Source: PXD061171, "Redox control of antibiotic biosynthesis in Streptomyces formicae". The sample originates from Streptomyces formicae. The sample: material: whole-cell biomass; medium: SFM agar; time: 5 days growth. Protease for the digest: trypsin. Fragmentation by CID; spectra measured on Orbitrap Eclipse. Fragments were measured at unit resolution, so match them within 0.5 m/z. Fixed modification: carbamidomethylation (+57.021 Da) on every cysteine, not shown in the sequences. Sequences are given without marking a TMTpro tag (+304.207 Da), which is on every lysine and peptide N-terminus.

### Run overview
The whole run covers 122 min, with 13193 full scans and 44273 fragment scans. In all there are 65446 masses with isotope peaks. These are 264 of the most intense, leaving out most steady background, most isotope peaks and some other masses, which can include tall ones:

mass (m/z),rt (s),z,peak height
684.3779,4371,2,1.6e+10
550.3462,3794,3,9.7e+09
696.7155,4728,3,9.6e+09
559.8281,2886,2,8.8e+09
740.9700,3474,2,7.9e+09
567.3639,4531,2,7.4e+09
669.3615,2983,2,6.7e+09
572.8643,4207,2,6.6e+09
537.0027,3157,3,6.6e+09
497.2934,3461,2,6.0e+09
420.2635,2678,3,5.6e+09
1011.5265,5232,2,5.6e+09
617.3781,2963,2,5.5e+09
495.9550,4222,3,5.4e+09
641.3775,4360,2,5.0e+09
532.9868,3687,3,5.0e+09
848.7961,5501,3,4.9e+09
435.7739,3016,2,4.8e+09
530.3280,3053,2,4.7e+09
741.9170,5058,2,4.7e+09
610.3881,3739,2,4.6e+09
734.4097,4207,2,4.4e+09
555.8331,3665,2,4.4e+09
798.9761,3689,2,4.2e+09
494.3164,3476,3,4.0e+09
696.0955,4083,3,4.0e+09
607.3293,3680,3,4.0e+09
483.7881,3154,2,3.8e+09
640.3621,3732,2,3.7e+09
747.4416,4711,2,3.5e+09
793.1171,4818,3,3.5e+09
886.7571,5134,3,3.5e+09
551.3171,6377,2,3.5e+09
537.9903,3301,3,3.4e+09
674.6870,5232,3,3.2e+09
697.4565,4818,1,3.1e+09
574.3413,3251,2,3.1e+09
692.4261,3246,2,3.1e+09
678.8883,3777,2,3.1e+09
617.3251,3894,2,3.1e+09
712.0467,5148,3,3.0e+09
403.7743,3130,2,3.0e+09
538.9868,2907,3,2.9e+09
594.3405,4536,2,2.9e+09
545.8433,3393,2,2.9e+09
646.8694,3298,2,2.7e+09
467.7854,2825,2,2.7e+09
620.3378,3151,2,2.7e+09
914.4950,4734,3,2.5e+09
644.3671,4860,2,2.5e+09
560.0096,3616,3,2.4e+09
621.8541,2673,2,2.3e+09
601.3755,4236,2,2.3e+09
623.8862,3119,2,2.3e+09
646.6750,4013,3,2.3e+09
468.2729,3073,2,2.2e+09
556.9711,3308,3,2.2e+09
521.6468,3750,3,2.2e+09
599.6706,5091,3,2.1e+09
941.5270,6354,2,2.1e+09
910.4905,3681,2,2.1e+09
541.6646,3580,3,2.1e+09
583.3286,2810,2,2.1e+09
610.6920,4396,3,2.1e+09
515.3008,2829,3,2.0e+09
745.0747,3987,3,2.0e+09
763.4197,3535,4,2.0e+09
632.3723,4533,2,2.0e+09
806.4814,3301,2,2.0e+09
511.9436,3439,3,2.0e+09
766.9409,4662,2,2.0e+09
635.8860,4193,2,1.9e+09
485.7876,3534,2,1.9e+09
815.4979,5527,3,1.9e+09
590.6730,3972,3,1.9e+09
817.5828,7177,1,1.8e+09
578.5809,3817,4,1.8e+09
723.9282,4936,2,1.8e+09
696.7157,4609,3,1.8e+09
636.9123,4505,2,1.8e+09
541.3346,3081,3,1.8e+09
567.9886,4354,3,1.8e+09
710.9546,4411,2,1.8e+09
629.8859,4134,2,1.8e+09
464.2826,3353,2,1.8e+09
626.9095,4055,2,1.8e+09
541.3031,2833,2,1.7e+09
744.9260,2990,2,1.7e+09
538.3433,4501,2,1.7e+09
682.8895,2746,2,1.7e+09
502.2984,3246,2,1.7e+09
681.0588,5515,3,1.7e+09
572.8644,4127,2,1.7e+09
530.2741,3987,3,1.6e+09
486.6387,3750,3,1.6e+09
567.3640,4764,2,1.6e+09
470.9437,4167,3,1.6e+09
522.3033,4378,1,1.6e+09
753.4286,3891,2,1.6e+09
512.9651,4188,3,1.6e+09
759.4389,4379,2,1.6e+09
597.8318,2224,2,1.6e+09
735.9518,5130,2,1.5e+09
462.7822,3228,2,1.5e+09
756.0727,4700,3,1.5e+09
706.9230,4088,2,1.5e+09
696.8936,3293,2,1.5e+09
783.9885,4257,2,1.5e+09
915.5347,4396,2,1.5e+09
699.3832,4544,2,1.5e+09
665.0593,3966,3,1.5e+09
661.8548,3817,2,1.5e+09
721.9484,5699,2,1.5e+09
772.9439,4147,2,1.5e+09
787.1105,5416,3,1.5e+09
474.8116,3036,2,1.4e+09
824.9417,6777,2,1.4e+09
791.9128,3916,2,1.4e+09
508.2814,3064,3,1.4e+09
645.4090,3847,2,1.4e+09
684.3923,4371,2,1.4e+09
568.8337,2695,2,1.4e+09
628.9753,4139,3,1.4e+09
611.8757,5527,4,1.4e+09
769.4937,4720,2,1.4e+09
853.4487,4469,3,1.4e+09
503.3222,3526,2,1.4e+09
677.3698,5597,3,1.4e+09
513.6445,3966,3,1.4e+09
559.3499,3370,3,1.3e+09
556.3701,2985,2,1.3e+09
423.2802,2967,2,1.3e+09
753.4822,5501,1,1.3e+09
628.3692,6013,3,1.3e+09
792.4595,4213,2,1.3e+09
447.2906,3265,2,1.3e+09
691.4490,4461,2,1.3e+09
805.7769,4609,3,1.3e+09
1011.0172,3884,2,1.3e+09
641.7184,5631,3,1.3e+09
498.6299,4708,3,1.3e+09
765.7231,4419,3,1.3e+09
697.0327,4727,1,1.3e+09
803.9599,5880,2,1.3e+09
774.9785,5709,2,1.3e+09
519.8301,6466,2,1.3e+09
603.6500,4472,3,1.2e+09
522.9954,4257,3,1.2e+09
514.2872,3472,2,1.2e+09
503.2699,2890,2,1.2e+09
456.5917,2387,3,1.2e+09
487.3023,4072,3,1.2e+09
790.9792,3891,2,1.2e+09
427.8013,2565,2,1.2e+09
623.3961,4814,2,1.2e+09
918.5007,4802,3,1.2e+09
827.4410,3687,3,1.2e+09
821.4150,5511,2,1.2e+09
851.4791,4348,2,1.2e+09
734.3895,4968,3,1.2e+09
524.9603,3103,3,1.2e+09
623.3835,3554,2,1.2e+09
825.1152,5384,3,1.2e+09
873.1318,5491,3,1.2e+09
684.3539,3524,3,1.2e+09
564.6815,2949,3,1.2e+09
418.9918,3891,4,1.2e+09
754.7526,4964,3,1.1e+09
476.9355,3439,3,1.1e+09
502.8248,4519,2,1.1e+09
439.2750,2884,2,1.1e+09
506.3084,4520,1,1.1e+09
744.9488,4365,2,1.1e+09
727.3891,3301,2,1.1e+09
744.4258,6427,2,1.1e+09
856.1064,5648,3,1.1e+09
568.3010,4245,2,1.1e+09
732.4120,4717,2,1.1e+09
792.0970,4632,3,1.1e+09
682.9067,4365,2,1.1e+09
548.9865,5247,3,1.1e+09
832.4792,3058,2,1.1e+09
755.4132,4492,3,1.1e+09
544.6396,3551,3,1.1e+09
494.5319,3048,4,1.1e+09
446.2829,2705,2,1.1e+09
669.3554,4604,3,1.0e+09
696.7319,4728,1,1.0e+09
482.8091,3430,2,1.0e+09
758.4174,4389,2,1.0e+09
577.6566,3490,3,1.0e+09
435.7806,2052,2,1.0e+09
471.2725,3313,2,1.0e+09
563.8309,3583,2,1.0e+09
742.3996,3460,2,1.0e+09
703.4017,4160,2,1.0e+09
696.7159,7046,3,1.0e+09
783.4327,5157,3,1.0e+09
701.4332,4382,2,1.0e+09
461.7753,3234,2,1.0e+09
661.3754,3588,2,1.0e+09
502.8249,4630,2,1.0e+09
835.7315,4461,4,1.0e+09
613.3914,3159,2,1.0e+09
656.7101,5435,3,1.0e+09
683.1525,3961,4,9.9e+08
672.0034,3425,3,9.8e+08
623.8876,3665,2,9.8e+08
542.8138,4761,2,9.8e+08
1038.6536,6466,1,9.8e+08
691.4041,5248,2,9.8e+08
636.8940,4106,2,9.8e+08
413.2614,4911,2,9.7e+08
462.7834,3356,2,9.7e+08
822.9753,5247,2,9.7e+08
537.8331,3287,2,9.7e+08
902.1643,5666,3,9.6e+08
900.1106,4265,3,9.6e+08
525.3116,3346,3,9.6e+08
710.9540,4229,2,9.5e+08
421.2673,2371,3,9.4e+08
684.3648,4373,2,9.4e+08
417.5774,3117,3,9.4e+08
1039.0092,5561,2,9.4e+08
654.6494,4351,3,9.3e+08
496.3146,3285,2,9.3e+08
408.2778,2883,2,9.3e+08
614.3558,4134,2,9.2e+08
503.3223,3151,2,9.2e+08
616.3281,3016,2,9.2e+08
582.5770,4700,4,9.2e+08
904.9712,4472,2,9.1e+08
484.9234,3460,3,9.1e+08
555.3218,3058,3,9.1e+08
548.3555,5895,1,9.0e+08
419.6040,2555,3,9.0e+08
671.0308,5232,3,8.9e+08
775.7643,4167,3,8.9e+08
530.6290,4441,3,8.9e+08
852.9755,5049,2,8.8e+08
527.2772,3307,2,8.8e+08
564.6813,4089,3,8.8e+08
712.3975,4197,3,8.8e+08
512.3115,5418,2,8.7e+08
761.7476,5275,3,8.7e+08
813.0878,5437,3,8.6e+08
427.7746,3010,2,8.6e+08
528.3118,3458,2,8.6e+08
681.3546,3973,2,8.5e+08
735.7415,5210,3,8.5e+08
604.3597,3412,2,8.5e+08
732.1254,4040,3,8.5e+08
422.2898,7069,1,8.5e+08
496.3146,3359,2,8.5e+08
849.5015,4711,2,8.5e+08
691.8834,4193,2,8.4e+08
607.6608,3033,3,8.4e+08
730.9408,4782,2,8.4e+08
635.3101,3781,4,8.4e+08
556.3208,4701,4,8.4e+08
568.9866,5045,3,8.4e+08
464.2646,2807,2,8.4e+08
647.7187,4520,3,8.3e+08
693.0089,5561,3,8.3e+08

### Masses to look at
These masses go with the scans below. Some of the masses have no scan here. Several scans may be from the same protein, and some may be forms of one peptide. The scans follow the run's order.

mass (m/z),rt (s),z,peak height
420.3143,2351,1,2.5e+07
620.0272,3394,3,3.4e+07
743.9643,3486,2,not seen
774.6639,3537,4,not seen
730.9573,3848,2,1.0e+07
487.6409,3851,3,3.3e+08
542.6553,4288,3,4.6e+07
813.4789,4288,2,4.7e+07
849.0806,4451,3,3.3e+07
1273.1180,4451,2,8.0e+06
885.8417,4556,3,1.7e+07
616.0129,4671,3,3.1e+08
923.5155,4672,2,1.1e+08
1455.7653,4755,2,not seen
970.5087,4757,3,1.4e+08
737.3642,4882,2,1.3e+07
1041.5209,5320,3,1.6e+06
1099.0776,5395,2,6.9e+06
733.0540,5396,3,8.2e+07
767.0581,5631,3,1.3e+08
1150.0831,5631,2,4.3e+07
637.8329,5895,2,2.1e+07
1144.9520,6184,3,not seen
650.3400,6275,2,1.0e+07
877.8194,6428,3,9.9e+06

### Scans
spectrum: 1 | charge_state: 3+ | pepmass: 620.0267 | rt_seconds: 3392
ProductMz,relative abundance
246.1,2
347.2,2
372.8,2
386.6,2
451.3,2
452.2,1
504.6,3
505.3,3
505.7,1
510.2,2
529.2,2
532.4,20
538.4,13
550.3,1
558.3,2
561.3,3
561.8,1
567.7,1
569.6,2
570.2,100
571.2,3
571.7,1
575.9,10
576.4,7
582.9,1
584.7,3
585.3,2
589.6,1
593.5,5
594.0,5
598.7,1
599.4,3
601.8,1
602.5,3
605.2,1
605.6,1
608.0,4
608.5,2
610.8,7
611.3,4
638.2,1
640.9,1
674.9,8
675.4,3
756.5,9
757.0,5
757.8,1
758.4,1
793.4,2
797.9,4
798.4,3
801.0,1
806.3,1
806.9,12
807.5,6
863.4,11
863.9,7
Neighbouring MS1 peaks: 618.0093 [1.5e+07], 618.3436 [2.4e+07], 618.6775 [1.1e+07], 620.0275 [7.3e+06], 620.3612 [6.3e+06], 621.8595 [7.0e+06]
Best candidate: KAGQQVQYTLN
Certainty: confident, 99%
From: Triosephosphate isomerase (tpiA, A0A291Q5X7)
Explained peaks:
806.9 → b9 2+
863.4 → b10 2+
756.5 → b8 2+
674.9 → b7 2+
610.8 → b6 2+
510.2 → y4

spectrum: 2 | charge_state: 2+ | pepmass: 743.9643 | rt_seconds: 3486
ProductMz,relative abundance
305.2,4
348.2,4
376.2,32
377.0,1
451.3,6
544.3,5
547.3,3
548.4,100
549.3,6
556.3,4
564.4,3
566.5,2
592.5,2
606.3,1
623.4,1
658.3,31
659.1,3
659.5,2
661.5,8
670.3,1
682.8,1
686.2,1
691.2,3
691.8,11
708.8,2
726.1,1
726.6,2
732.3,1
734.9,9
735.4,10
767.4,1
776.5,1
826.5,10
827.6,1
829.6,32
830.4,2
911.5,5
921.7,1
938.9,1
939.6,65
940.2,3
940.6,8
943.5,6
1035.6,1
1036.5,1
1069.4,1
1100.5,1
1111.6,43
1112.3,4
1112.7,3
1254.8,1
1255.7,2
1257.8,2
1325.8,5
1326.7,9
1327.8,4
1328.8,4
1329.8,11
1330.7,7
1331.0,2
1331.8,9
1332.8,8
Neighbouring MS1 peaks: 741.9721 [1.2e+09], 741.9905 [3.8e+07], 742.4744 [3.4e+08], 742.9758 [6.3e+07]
Best candidate: APANPALPK
Certainty: confident, 99%
From: phospholipase C (KY5_7016, A0A291QKM9)
Explained peaks:
548.4 → y2
939.6 → b7
1111.6 → y8
376.2 → b1
829.6 → y5
658.3 → b4
826.5 → b6
734.9 → parent-H2O 2+
661.5 → y3
943.5 → y6
549.3 → y2 13C
451.3 → y1
911.5 → a7
544.3 → b3
556.3 → y8 2+
348.2 → a1
830.4 → y5 13C
377.0 → b1 13C
827.6 → b6 13C

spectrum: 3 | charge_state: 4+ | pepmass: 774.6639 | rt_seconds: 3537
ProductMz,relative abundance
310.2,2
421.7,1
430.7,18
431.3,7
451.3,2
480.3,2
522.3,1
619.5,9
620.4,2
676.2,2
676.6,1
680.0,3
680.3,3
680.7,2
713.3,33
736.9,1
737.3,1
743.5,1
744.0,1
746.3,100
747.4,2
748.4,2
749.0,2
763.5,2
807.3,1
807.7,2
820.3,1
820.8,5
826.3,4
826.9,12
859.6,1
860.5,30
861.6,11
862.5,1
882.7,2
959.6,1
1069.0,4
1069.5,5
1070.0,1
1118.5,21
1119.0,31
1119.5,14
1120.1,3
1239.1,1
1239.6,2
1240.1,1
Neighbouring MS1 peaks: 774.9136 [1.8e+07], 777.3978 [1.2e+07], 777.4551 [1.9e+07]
Best candidate: ATYEEEHRVPYGTEAVVPSGPAK
Certainty: fairly confident, 90%
From: Putative restriction endonuclease domain-containing protein (KY5_3333c, A0A291Q9G7)
Explained peaks:
746.3 → b17 3+
713.3 → b16 3+
1119.0 → b17 2+
860.5 → y6
430.7 → y6 2+
826.9 → b20 3+
861.6 → y6 13C
619.5 → y3
1069.5 → b16 2+
1239.6 → b20 2+
620.4 → y3 13C
480.3 → y7 2+
680.7 → y11 2+
451.3 → y1

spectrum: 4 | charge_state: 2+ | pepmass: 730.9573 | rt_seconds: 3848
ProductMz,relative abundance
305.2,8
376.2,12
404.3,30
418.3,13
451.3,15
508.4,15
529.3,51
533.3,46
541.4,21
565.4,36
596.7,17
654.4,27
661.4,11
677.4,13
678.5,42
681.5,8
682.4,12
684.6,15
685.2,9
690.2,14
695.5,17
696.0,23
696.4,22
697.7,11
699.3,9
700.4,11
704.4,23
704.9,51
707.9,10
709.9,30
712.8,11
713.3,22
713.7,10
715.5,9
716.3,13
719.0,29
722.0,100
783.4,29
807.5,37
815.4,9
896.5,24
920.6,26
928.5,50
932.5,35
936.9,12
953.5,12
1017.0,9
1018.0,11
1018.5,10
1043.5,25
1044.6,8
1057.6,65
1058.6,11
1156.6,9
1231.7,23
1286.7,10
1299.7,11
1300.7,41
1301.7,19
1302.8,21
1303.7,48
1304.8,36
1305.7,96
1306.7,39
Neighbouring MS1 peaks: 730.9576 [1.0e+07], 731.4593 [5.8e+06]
Best candidate: VHLELGGK
Certainty: confident, 99%
From: 4-aminobutyraldehyde dehydrogenase (KY5_5811, A0A291QGJ3)
Explained peaks:
722.0 → parent-H2O 2+
1057.6 → y7
529.3 → y7 2+
678.5 → y4
807.5 → y5
565.4 → y3
404.3 → b1
783.4 → b4
654.4 → b3
920.6 → y6
896.5 → b5
541.4 → b2
451.3 → y1
508.4 → y2
376.2 → a1
953.5 → b6
1058.6 → y7 13C
661.4 → y4-NH3

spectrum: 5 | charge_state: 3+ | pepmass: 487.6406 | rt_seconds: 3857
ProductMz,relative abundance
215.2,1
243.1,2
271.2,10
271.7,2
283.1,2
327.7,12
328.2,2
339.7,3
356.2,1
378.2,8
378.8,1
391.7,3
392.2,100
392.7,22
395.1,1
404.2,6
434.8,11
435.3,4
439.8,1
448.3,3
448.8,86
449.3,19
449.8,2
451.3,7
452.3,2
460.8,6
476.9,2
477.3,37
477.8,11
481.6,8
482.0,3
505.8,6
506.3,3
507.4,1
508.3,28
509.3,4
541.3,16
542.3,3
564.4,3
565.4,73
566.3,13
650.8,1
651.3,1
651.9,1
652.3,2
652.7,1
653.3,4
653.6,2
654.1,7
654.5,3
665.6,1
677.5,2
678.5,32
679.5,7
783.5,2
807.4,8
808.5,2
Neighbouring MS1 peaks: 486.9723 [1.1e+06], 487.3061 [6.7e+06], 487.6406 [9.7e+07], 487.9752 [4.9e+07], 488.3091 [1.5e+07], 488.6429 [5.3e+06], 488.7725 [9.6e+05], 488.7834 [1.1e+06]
The same neutral mass as scan 4, at another charge and at about the same time. Recurring here: that scan's b2, b3, b4, y1, y2, y3, y4 and y5.
Best candidate: VHLELGGK
Certainty: confident, 99%
From: 4-aminobutyraldehyde dehydrogenase (KY5_5811, A0A291QGJ3)
Explained peaks:
392.2 → b4 2+
448.8 → b5 2+
565.4 → y3
477.3 → b6 2+
678.5 → y4
508.3 → y2
541.3 → b2
566.3 → y3 13C
327.7 → b3 2+
271.2 → b2 2+
807.4 → y5
451.3 → y1
679.5 → y4 13C
460.8 → y6 2+
505.8 → b7 2+
509.3 → y2 13C
654.5 → b3
339.7 → y4 2+
542.3 → b2 13C
783.5 → b4
283.1 → y3 2+
808.5 → y5 13C
452.3 → y1 13C

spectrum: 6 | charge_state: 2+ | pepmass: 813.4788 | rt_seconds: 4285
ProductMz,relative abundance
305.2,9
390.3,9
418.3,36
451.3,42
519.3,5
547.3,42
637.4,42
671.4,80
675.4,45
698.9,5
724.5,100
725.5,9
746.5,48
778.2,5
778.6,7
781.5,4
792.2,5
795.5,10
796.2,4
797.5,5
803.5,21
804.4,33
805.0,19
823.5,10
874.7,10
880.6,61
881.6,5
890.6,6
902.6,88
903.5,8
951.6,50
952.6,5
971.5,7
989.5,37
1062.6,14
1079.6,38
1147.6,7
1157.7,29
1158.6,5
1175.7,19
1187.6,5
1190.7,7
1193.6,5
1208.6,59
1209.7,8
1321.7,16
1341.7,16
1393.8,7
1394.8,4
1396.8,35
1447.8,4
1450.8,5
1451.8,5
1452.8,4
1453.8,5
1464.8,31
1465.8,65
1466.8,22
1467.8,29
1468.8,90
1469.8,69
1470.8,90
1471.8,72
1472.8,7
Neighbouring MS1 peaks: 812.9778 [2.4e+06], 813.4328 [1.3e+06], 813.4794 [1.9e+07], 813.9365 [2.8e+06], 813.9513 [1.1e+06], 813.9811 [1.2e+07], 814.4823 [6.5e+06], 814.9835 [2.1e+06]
Best candidate: LEQAGVSWK
Certainty: confident, 99%
From: phospholipase C (KY5_7016, A0A291QKM9)
Explained peaks:
724.5 → y3
902.6 → b6
880.6 → y5
1208.6 → y8
951.6 → y6
746.5 → b4
675.4 → b3
547.3 → b2
637.4 → y2
451.3 → y1
1079.6 → y7
989.5 → b7
418.3 → b1
804.4 → parent-H2O 2+
1157.7 → b8-H2O
803.5 → b5
1175.7 → b8
1062.6 → y7-NH3
823.5 → y4
874.7 → a6
390.3 → a1
725.5 → y3 13C
1209.7 → y8 13C
903.5 → b6 13C
1190.7 → y8-H2O
1147.6 → a8
971.5 → b7-H2O
952.6 → y6 13C
519.3 → a2
881.6 → y5 13C

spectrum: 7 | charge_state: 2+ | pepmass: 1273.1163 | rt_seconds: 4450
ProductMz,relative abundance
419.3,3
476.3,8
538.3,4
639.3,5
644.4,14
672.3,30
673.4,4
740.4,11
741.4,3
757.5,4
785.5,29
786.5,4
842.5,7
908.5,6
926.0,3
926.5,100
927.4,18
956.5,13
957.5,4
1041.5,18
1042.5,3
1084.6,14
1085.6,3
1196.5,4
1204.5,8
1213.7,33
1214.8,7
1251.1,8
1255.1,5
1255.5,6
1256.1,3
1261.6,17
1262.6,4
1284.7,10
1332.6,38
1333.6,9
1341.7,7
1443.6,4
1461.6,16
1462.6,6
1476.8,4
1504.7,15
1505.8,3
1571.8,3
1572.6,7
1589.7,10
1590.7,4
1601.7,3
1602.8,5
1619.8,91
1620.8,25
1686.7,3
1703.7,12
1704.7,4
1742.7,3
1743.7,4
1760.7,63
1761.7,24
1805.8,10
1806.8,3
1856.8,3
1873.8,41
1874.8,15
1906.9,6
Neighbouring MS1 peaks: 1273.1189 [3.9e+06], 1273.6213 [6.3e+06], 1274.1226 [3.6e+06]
Best candidate: GGGPVLGNQEAGYDWTTYAER
Certainty: confident, 99%
From: phospholipase C (KY5_7016, A0A291QKM9)
Explained peaks:
926.5 → y7
1619.8 → b14
1760.7 → y15
1873.8 → y16
1332.6 → y11
1213.7 → b10
672.3 → b5
785.5 → b6
1620.8 → b14 13C
1761.7 → y15 13C
1041.5 → y8
927.4 → y7 13C
1261.6 → y10
1461.6 → y12
1504.7 → b13
1874.8 → y16 13C
644.4 → a5
1084.6 → b9
956.5 → b8
1703.7 → y14
740.4 → y6
1589.7 → y13
1805.8 → b15
1284.7 → b11
1333.6 → y11 13C
476.3 → b3
1204.5 → y9
1214.8 → b10 13C
1341.7 → b12
842.5 → b7
1572.6 → y13-NH3
1906.9 → b16
908.5 → y7-H2O
1462.6 → y12 13C
639.3 → y5
1602.8 → b14-NH3
1704.7 → y14 13C
673.4 → b5 13C
1590.7 → y13 13C
538.3 → y4
1743.7 → y15-NH3
1476.8 → a13
957.5 → b8 13C
757.5 → a6
1262.6 → y10 13C
1443.6 → y12-H2O
786.5 → b6 13C
1042.5 → y8 13C
1742.7 → y15-H2O
1856.8 → y16-NH3
1601.7 → b14-H2O
419.3 → b2
1085.6 → b9 13C
741.4 → y6 13C
1806.8 → b15 13C
1686.7 → y14-NH3
1571.8 → y13-H2O
1505.8 → b13 13C

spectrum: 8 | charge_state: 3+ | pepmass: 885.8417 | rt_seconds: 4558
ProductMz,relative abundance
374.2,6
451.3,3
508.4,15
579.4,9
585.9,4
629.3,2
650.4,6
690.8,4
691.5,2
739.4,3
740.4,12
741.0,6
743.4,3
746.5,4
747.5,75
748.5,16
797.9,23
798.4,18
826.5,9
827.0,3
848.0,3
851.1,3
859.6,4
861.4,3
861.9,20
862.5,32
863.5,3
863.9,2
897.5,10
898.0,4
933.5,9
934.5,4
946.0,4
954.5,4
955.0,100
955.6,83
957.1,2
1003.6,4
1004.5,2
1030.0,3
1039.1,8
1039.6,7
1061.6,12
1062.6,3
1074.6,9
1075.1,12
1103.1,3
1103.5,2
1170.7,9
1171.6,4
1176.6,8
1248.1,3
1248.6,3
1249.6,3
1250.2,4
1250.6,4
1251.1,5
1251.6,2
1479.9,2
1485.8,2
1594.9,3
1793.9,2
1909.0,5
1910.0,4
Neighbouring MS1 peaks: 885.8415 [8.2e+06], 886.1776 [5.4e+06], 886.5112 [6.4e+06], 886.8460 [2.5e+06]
Best candidate: PARPLPYAPLVDGAADPAAGK
Certainty: confident, 99%
From: phospholipase C (KY5_7016, A0A291QKM9)
Explained peaks:
955.0 → b16 2+
747.5 → y5
862.5 → y6
797.9 → b12 2+
861.9 → b14 2+
748.5 → y5 13C
508.4 → y2
1061.6 → y9
740.4 → b11 2+
1075.1 → b19 2+
897.5 → b15 2+
579.4 → y3
1170.7 → b8
933.5 → y7
826.5 → b13 2+
1039.1 → b18 2+
1176.6 → y10
650.4 → y4
1909.0 → b16
1003.6 → b17 2+
585.9 → b8 2+
1171.6 → b8 13C
1910.0 → b16 13C
690.8 → b10 2+
1250.6 → b9-NH3
946.0 → b16-H2O 2+
934.5 → y7 13C
1249.6 → b9-H2O
863.5 → y6 13C
451.3 → y1
743.4 → y13 2+
1594.9 → b12
1103.1 → b20 2+
1062.6 → y9 13C
1479.9 → b11
1485.8 → y13
1793.9 → b15
629.3 → b3

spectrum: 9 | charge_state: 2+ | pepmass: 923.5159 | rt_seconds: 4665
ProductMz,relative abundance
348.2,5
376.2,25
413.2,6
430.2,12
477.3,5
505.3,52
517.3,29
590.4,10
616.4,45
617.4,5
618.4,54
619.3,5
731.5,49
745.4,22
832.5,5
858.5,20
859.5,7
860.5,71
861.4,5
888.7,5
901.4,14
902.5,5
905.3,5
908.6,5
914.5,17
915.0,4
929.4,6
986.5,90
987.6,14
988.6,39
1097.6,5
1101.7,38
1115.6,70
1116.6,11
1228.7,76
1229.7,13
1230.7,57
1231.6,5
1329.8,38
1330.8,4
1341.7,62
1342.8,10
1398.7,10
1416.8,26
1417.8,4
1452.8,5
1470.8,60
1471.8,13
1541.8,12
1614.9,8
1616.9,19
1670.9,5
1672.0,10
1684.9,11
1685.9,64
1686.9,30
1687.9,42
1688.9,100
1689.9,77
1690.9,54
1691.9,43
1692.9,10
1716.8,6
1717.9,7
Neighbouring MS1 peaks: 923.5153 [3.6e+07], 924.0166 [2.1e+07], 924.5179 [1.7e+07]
Best candidate: AEIIEGAIEVSPTGR
Certainty: confident, 99%
From: Putative restriction endonuclease domain-containing protein (KY5_3333c, A0A291Q9G7)
Explained peaks:
986.5 → y10
1228.7 → y12
860.5 → b5
1115.6 → y11
1341.7 → y13
1470.8 → y14
1230.7 → b9
618.4 → b3
505.3 → b2
731.5 → b4
616.4 → y6
988.6 → b7
1101.7 → b8
1329.8 → b10
517.3 → y5
1416.8 → b11
376.2 → b1
745.4 → y7
858.5 → y8
914.5 → parent-H2O 2+
987.6 → y10 13C
1471.8 → y14 13C
1229.7 → y12 13C
430.2 → y4
1116.6 → y11 13C
1342.8 → y13 13C
1672.0 → b14
590.4 → a3
1398.7 → b11-H2O
1614.9 → b13
859.5 → y8 13C
413.2 → y4-NH3
929.4 → y9
477.3 → a2
617.4 → y6 13C
619.3 → b3 13C
348.2 → a1
832.5 → a5
1097.6 → y11-H2O
1452.8 → y14-H2O
1231.6 → b9 13C
861.4 → b5 13C
1417.8 → b11 13C
1330.8 → b10 13C

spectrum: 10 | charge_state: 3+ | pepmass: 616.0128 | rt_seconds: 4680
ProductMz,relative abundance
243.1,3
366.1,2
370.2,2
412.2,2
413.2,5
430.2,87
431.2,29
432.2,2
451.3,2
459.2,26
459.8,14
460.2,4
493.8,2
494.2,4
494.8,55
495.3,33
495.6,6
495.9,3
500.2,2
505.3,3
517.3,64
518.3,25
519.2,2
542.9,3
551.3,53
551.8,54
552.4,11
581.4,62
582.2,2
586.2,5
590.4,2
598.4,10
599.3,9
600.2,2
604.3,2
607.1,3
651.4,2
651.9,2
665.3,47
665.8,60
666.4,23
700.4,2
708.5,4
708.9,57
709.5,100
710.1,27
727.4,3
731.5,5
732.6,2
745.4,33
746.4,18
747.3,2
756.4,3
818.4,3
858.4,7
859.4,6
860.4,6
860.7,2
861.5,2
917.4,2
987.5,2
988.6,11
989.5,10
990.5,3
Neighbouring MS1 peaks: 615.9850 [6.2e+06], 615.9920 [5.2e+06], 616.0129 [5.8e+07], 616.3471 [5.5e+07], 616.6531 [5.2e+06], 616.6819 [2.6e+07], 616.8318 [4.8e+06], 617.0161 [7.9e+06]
The same neutral mass as scan 9, at another charge and at about the same time. Shared peaks include that scan's b2, b4, b7, y4, y5, y7 and y8.
Best candidate: AEIIEGAIEVSPTGR
Certainty: confident, 99%
From: Putative restriction endonuclease domain-containing protein (KY5_3333c, A0A291Q9G7)
Explained peaks:
430.2 → y4
517.3 → y5
665.8 → b10 2+
708.9 → b11 2+
494.8 → b7 2+
551.8 → b8 2+
745.4 → y7
431.2 → y4 13C
459.2 → b6 2+
518.3 → y5 13C
746.4 → y7 13C
988.6 → b7
598.4 → y6-H2O
858.4 → y8
413.2 → y4-NH3
731.5 → b4
505.3 → b2
732.6 → b4 13C

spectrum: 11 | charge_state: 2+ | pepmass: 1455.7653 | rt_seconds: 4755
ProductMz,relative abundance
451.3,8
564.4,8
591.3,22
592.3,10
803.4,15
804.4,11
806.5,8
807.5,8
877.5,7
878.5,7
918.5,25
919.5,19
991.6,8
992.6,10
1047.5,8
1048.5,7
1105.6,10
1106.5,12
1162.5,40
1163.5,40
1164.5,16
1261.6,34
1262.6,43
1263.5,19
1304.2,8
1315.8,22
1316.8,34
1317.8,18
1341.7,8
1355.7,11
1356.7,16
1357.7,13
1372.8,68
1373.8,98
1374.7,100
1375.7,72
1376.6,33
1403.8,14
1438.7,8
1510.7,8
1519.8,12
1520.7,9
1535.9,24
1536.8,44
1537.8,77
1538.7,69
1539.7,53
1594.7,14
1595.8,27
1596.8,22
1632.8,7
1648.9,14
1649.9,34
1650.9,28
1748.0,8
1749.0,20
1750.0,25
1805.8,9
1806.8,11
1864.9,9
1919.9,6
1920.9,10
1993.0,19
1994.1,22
Best candidate: TGQPDDEDVLYGPLNNANQLK via the M+1 peak
Certainty: leaning, 70%
Competing matches: TGQPDDEDVLYGPLN(deam)NANQLK - doubtful, 20%
The 1 Da shift has two readings: isotope or deamidation.
From: 4-aminobutyraldehyde dehydrogenase (KY5_5811, A0A291QGJ3)
Explained peaks (best match):
1374.7 → b10
1537.8 → b11
1375.7 → b10 13C
1538.7 → b11 13C
1372.8 → y10
1162.5 → b8
1261.6 → b9
918.5 → b6
1535.9 → y11
1315.8 → y9
591.3 → b3
919.5 → b6 13C
1356.7 → b10-H2O
803.4 → b5
1594.7 → b12
1648.9 → y12
1519.8 → b11-H2O
1355.7 → y10-NH3
1105.6 → y7
592.3 → b3 13C
806.5 → y4
451.3 → y1
1748.0 → y13
564.4 → y2
991.6 → y6
1047.5 → b7
877.5 → y5

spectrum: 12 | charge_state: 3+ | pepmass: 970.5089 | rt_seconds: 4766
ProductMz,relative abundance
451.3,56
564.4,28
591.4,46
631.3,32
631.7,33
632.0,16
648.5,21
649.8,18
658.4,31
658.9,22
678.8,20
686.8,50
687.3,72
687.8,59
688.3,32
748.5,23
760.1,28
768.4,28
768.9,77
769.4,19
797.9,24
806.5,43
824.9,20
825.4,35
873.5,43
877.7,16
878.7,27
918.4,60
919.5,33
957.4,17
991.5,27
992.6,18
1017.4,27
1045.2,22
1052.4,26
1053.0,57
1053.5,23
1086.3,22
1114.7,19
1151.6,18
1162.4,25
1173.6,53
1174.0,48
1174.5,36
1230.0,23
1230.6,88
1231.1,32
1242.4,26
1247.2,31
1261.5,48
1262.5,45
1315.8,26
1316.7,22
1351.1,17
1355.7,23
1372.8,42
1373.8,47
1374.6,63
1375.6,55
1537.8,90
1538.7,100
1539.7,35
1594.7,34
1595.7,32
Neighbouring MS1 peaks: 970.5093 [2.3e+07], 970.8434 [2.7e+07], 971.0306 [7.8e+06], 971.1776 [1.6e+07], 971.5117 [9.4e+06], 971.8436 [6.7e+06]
Best candidate: TGQPDDEDVLYGPLNNANQLK
Certainty: confident, 99%
From: 4-aminobutyraldehyde dehydrogenase (KY5_5811, A0A291QGJ3)
Explained peaks:
1538.7 → b11 13C
1537.8 → b11
1230.6 → b20 2+
768.9 → y11 2+
1374.6 → b10
918.4 → b6
687.8 → b10 2+
1053.0 → b17 2+
451.3 → y1
1375.6 → b10 13C
1173.6 → b19 2+
686.8 → y10 2+
1261.5 → b9
591.4 → b3
1262.5 → b9 13C
806.5 → y4
1372.8 → y10
825.4 → y12 2+
1594.7 → b12
919.5 → b6 13C
1595.7 → b12 13C
658.4 → y9 2+
564.4 → y2
1017.4 → b16 2+
991.5 → y6
1315.8 → y9
1162.4 → b8
797.9 → b12 2+
1316.7 → y9 13C
1045.2 → y16-H2O 2+
678.8 → b10-H2O 2+
992.6 → y6 13C
877.7 → y5

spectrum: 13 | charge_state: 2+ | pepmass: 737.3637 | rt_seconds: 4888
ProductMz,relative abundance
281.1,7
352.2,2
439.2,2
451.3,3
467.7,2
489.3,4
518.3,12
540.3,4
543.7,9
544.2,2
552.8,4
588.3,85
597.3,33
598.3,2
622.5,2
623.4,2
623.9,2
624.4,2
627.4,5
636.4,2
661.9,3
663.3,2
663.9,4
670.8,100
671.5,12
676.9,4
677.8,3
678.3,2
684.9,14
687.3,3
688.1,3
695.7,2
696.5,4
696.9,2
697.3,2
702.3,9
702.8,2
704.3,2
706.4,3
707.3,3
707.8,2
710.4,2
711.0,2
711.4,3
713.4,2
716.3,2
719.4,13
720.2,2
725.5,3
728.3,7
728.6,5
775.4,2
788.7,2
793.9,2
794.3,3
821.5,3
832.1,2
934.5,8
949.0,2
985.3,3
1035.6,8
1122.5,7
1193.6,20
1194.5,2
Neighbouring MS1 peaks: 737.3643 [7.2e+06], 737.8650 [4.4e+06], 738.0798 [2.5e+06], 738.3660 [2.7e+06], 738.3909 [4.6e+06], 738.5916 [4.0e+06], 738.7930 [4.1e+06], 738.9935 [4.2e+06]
Best candidate: AICGDLTSAFD
Certainty: fairly confident, 90%
From: phospholipase C (KY5_7016, A0A291QKM9)
Explained peaks:
1193.6 → b9
934.5 → b6
1035.6 → b7
728.3 → parent-H2O 2+
281.1 → y2
1122.5 → b8
489.3 → b2
540.3 → y5
706.4 → b4
985.3 → y9
821.5 → b5
439.2 → y4
678.3 → a4
1194.5 → b9 13C

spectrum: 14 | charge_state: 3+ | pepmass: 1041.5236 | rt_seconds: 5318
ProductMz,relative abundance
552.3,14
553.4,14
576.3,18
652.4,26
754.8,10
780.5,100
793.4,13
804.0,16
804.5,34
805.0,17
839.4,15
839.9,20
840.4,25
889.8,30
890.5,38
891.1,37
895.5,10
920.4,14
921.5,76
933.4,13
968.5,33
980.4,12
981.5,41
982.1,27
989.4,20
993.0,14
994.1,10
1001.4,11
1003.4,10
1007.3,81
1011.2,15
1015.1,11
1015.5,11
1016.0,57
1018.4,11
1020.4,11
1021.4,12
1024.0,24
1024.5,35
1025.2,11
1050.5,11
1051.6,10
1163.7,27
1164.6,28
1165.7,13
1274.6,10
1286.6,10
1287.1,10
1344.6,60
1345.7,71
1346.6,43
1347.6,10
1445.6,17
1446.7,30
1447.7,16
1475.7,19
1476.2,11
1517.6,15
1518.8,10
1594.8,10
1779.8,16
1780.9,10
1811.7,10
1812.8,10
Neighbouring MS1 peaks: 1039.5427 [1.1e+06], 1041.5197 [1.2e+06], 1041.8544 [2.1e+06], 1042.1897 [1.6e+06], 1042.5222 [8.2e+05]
Best candidate: YEPVWAIGTGEVATPEDAQEVCGAIR
Certainty: fairly confident, 90%
From: Triosephosphate isomerase (tpiA, A0A291Q5X7)
Explained peaks:
1344.6 → y12
890.5 → b14 2+
804.5 → y7
1163.7 → b7
839.9 → b13 2+
576.3 → y5
1445.6 → y13
793.4 → b4
980.4 → y19 2+
1050.5 → b6
1003.4 → y9 or b16 2+
1274.6 → b21 2+

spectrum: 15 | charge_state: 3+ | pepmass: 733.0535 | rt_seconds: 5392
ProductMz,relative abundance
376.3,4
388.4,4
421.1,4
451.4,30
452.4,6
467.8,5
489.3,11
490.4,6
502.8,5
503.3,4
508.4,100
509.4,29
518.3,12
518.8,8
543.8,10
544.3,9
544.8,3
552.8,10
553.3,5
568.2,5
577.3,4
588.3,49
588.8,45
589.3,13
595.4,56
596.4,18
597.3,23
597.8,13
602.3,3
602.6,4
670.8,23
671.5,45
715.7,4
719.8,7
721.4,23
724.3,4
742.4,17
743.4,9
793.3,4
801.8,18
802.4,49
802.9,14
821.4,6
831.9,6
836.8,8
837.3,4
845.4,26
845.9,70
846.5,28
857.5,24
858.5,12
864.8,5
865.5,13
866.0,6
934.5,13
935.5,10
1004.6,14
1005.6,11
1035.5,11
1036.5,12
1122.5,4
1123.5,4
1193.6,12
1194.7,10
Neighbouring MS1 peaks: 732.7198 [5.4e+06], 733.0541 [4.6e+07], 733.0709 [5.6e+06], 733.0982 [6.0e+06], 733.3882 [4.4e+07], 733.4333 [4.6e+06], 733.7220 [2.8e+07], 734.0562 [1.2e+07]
Compared with scan 13, the neutral mass is about 723.43 Da heavier. Shared peaks include that scan's b2, b5, b6, b7, b8 and b9. Shifted by that mass: that scan's y2 to 1004.6 (y6 here).
Best candidate: AICGDLTSAFDFSGK
Certainty: confident, 99%
From: phospholipase C (KY5_7016, A0A291QKM9)
Explained peaks:
508.4 → y2
845.9 → b13 2+
595.4 → y3
588.3 → b9-H2O 2+
802.4 → b12 2+
451.4 → y1
509.4 → y2 13C
857.5 → y5
597.3 → b9 2+
670.8 → b10 2+
596.4 → y3 13C
742.4 → y4
1004.6 → y6
934.5 → b6
858.5 → y5 13C
518.3 → b7 2+
1193.6 → b9
489.3 → b2
1035.5 → b7
1005.6 → y6 13C
552.8 → b8-H2O 2+
1194.7 → b9 13C
935.5 → b6 13C
743.4 → y4 13C
821.4 → b5
452.4 → y1 13C
502.8 → y6 2+
376.3 → b1
577.3 → y3-H2O
1122.5 → b8
724.3 → y4-H2O

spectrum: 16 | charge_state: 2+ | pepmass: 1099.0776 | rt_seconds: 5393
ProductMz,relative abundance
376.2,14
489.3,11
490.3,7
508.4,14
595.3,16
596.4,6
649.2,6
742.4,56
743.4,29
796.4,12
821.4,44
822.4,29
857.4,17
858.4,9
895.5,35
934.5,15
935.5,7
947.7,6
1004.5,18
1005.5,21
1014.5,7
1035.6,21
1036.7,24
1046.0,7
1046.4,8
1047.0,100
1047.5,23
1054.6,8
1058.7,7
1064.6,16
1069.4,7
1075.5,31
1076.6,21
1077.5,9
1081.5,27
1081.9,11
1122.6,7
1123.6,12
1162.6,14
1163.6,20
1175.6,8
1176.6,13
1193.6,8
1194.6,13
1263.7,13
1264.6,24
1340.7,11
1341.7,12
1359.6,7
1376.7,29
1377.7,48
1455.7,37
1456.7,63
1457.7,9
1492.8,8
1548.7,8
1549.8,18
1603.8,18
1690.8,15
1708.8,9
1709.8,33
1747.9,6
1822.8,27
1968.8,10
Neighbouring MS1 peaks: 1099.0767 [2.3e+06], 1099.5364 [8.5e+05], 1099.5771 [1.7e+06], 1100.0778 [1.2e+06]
The same neutral mass as scan 15, in a different charge state and at about the same time. The peaks in common include scan 15's b7, b8, b9, y2, y3, y4, y5 and y6.
Best candidate: AICGDLTSAFDFSGK
Certainty: confident, 99%
From: phospholipase C (KY5_7016, A0A291QKM9)
Explained peaks:
742.4 → y4
821.4 → b5
1455.7 → b11
1075.5 → y7
822.4 → b5 13C
1376.7 → y10
743.4 → y4 13C
1035.6 → b7
1076.6 → y7 13C
1004.5 → y6
857.4 → y5
595.3 → y3
934.5 → b6
1690.8 → y13-H2O
376.2 → b1
508.4 → y2
1162.6 → y8
1263.7 → y9
489.3 → b2
1340.7 → b10
858.4 → y5 13C
1708.8 → y13
1193.6 → b9
1175.6 → b9-H2O
1548.7 → y12
935.5 → b6 13C
1122.6 → b8
1058.7 → y7-NH3
1359.6 → y10-NH3
649.2 → b3
596.4 → y3 13C

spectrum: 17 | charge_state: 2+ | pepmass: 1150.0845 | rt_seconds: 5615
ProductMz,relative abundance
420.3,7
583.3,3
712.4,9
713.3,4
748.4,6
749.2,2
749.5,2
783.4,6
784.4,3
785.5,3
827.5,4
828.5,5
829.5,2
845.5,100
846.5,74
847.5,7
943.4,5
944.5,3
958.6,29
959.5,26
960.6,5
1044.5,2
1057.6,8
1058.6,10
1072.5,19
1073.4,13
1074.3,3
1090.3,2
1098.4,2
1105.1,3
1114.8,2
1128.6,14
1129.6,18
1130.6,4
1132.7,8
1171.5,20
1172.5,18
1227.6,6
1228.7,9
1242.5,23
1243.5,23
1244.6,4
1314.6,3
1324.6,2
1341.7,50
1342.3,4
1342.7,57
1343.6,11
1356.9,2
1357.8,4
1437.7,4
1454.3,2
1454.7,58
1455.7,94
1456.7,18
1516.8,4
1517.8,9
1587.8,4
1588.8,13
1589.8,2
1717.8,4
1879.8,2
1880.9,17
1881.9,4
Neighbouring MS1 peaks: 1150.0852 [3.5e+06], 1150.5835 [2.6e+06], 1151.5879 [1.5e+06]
Best candidate: DYEACEVAVLPPFTDLR
Certainty: confident, 99%
From: Triosephosphate isomerase (tpiA, A0A291Q5X7)
Explained peaks:
845.5 → y7
1454.7 → b10
1341.7 → b9
958.6 → y8
1242.5 → b8
1171.5 → b7
1072.5 → b6
1172.5 → b7 13C
1128.6 → y10
1073.4 → b6 13C
712.4 → b3
1057.6 → y9
420.3 → b1
783.4 → b4
1227.6 → y11
748.4 → y6
943.4 → b5
828.5 → y7-NH3
1587.8 → y14
827.5 → y7-H2O
713.3 → b3 13C
1516.8 → y13
1437.7 → b10-NH3
784.4 → b4 13C
944.5 → b5 13C
583.3 → b2
829.5 → y7-NH3 13C
1044.5 → a6
1356.9 → y12
749.2 → y6 13C

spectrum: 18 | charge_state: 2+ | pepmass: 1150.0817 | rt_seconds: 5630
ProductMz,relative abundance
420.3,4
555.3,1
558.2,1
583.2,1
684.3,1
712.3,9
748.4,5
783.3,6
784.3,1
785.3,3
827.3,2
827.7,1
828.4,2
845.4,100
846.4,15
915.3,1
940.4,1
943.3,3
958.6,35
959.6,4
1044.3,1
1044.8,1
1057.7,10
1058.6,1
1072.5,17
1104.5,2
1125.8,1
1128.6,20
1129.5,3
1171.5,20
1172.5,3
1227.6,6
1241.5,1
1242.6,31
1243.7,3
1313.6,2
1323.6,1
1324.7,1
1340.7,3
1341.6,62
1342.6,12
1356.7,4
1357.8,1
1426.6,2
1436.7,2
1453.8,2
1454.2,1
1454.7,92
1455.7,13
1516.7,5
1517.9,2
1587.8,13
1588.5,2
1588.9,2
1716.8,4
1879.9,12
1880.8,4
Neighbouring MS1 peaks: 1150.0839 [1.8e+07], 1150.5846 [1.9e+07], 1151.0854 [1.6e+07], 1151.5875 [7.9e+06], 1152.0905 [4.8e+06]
Same precursor as scan 17 and at about the same time. The peaks in common include that scan's y7, y8, y9, y10, y11, y12, y13 and y14.
Best candidate: DYEACEVAVLPPFTDLR
Certainty: confident, 99%
From: Triosephosphate isomerase (tpiA, A0A291Q5X7)
Explained peaks:
845.4 → y7
1454.7 → b10
1341.6 → b9
958.6 → y8
1242.6 → b8
1128.6 → y10
1171.5 → b7
1072.5 → b6
846.4 → y7 13C
1455.7 → b10 13C
1587.8 → y14
1879.9 → y16
1342.6 → b9 13C
1057.7 → y9
712.3 → b3
1227.6 → y11
783.3 → b4
1516.7 → y13
748.4 → y6
420.3 → b1
1716.8 → y15
1356.7 → y12
959.6 → y8 13C
1880.8 → y16 13C
943.3 → b5
1243.7 → b8 13C
1129.5 → y10 13C
1172.5 → b7 13C
785.3 → y14-H2O 2+
1313.6 → a9
1426.6 → a10
1517.9 → y13 13C
1436.7 → b10-H2O
1357.8 → y12 13C
1058.6 → y9 13C
555.3 → a2
784.3 → b4 13C
1323.6 → b9-H2O
684.3 → a3
1324.7 → b9-H2O 13C

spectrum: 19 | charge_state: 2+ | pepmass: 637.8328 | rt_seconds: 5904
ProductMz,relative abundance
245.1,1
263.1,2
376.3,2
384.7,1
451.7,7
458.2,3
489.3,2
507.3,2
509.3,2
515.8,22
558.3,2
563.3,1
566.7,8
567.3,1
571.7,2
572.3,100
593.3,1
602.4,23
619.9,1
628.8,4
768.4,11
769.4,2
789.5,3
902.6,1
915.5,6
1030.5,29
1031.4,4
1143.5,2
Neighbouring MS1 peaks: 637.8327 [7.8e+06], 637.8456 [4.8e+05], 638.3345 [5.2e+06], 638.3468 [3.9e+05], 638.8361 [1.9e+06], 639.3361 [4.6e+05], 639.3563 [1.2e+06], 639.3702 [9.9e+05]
Best candidate: AGDGYFDLL
Certainty: confident, 99%
From: phospholipase C (KY5_7016, A0A291QKM9)
Explained peaks:
1030.5 → b7
768.4 → b5
915.5 → b6
1031.4 → b7 13C
628.8 → parent-H2O 2+
507.3 → y4
376.3 → b1
1143.5 → b8
489.3 → y4-H2O
769.4 → b5 13C
245.1 → y2

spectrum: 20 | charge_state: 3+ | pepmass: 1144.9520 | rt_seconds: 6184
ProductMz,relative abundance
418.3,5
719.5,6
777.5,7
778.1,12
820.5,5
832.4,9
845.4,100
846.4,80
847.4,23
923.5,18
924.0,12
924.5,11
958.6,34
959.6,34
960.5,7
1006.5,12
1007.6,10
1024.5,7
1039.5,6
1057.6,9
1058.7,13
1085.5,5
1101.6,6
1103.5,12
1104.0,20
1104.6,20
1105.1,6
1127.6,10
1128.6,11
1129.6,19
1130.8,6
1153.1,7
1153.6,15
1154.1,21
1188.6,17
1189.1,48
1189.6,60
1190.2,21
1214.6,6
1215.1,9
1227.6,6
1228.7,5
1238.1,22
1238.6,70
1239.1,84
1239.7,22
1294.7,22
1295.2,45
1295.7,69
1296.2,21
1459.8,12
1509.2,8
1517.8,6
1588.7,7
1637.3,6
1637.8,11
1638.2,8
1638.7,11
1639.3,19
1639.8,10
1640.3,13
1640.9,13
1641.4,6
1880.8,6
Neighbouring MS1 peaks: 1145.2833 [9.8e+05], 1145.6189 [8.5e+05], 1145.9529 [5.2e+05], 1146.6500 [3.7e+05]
Compared with scan 17, this peptide measures about 1133.68 Da heavier. Recurring here: that scan's y7, y8, y9, y10 and y11.
Best candidate: LAFALADKDYEACEVAVLPPFTDLR
Certainty: confident, 99%
From: Triosephosphate isomerase (tpiA, A0A291Q5X7)
Explained peaks:
845.4 → y7
1238.6 → b17 2+
1189.1 → b16 2+
958.6 → y8
1294.7 → b18 2+
1104.0 → b14 2+
923.5 → b11 2+
1153.6 → b15 2+
1006.5 → b7
1128.6 → y10
1007.6 → b7 13C
1057.6 → y9
777.5 → b9 2+
1214.6 → y18 2+
1227.6 → y11
418.3 → b1
1228.7 → y11 13C
820.5 → b5

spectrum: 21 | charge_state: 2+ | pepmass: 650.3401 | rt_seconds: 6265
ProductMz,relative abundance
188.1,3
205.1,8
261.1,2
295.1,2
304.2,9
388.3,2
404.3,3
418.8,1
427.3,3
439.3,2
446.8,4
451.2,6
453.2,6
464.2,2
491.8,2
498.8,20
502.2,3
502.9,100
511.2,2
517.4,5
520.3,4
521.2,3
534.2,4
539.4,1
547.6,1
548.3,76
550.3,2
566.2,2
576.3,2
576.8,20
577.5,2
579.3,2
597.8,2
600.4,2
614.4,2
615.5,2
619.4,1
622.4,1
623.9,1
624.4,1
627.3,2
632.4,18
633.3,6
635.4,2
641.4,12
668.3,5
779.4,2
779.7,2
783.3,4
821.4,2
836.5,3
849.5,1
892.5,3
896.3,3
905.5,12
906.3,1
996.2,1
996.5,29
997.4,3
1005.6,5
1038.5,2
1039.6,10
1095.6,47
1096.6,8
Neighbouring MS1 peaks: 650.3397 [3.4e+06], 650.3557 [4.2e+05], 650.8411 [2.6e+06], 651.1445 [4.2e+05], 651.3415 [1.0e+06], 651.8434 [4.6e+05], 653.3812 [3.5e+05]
Best candidate: VLDFGCVW
Certainty: confident, 99%
From: 4-aminobutyraldehyde dehydrogenase (KY5_5811, A0A291QGJ3)
Explained peaks:
1095.6 → b7
996.5 → b6
632.4 → b3
641.4 → parent-H2O 2+
304.2 → y2
1096.6 → b7 13C
205.1 → y1
633.3 → b3 13C
517.4 → b2
668.3 → y5
783.3 → y6
997.4 → b6 13C
188.1 → y1-NH3
896.3 → y7
836.5 → b5
404.3 → b1
779.4 → b4
464.2 → y3

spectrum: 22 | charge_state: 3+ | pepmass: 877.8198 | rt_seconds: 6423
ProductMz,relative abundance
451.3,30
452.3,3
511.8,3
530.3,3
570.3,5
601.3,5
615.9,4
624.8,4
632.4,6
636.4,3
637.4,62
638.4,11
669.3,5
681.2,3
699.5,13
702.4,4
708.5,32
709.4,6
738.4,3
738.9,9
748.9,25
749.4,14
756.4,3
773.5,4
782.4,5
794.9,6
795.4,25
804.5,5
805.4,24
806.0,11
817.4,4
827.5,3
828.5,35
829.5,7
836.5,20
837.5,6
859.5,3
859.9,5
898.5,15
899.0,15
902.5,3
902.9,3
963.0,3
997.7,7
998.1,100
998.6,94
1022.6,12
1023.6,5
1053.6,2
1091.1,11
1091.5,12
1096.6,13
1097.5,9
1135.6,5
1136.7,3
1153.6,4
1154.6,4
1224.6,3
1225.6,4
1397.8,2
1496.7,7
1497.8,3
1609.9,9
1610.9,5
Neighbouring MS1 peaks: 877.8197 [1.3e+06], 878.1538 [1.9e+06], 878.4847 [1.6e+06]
Best candidate: VNNPVPDLDEVLWQAWK
Certainty: confident, 99%
From: Putative restriction endonuclease domain-containing protein (KY5_3333c, A0A291Q9G7)
Explained peaks:
998.1 → b15 2+
637.4 → y2
828.5 → b5
708.5 → y3
451.3 → y1
748.9 → b11 2+
805.4 → b12 2+
836.5 → y4
898.5 → b13 2+
699.5 → b10 2+
1022.6 → y5
1091.5 → b16 2+
638.4 → y2 13C
1609.9 → b12
829.5 → b5 13C
1496.7 → b11
709.4 → y3 13C
632.4 → b3
837.5 → y4 13C
1610.9 → b12 13C
1153.6 → b8
1497.8 → b11 13C
902.5 → y12 2+
452.3 → y1 13C
511.8 → y5 2+
1397.8 → b10

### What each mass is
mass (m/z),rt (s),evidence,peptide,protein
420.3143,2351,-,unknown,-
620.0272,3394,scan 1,KAGQQVQYTLN,tpiA
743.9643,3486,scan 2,APANPALPK,phospholipase C (A0A291QKM9)
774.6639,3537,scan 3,ATYEEEHRVPYGTEAVVPSGPAK,Putative restriction endonuclease domain-containing protein (A0A291Q9G7)
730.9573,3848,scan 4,VHLELGGK,4-aminobutyraldehyde dehydrogenase (A0A291QGJ3)
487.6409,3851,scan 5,VHLELGGK,4-aminobutyraldehyde dehydrogenase (A0A291QGJ3)
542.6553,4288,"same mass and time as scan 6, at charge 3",LEQAGVSWK,phospholipase C (A0A291QKM9)
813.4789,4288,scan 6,LEQAGVSWK,phospholipase C (A0A291QKM9)
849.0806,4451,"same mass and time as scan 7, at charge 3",GGGPVLGNQEAGYDWTTYAER,phospholipase C (A0A291QKM9)
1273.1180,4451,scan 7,GGGPVLGNQEAGYDWTTYAER,phospholipase C (A0A291QKM9)
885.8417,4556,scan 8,PARPLPYAPLVDGAADPAAGK,phospholipase C (A0A291QKM9)
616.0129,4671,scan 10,AEIIEGAIEVSPTGR,Putative restriction endonuclease domain-containing protein (A0A291Q9G7)
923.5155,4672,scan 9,AEIIEGAIEVSPTGR,Putative restriction endonuclease domain-containing protein (A0A291Q9G7)
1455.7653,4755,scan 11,TGQPDDEDVLYGPLNNANQLK via the M+1 peak (uncertain),4-aminobutyraldehyde dehydrogenase (A0A291QGJ3)
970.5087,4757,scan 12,TGQPDDEDVLYGPLNNANQLK,4-aminobutyraldehyde dehydrogenase (A0A291QGJ3)
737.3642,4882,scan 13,AICGDLTSAFD,phospholipase C (A0A291QKM9)
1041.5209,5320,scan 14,YEPVWAIGTGEVATPEDAQEVCGAIR,tpiA
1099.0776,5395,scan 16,AICGDLTSAFDFSGK,phospholipase C (A0A291QKM9)
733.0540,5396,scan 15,AICGDLTSAFDFSGK,phospholipase C (A0A291QKM9)
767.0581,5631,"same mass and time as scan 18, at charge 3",DYEACEVAVLPPFTDLR,tpiA
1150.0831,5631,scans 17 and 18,DYEACEVAVLPPFTDLR,tpiA
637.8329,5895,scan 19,AGDGYFDLL,phospholipase C (A0A291QKM9)
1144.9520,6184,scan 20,LAFALADKDYEACEVAVLPPFTDLR,tpiA
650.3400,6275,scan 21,VLDFGCVW,4-aminobutyraldehyde dehydrogenase (A0A291QGJ3)
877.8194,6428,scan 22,VNNPVPDLDEVLWQAWK,Putative restriction endonuclease domain-containing protein (A0A291Q9G7)

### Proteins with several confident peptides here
- Scans 1, 14, 17, 18 and 20: 4 peptides of Triosephosphate isomerase (tpiA, A0A291Q5X7). These scans cover residues 31-55, 144-154 and 175-200 of its 261 residues.
- Scans 2, 6, 7, 8, 13, 15, 16 and 19: 7 peptides of phospholipase C (KY5_7016, A0A291QKM9). These scans cover residues 190-219, 277-285, 439-453, 481-489 and 496-516 of its 685 residues.
- Scans 3, 9, 10 and 22: 3 peptides of Putative restriction endonuclease domain-containing protein (KY5_3333c, A0A291Q9G7). These scans cover residues 12-28, 38-52 and 173-195 of its 206 residues.
- Scans 4, 5, 11, 12 and 21: 3 peptides of 4-aminobutyraldehyde dehydrogenase (KY5_5811, A0A291QGJ3). These scans cover residues 248-255, 314-334 and 427-434 of its 479 residues.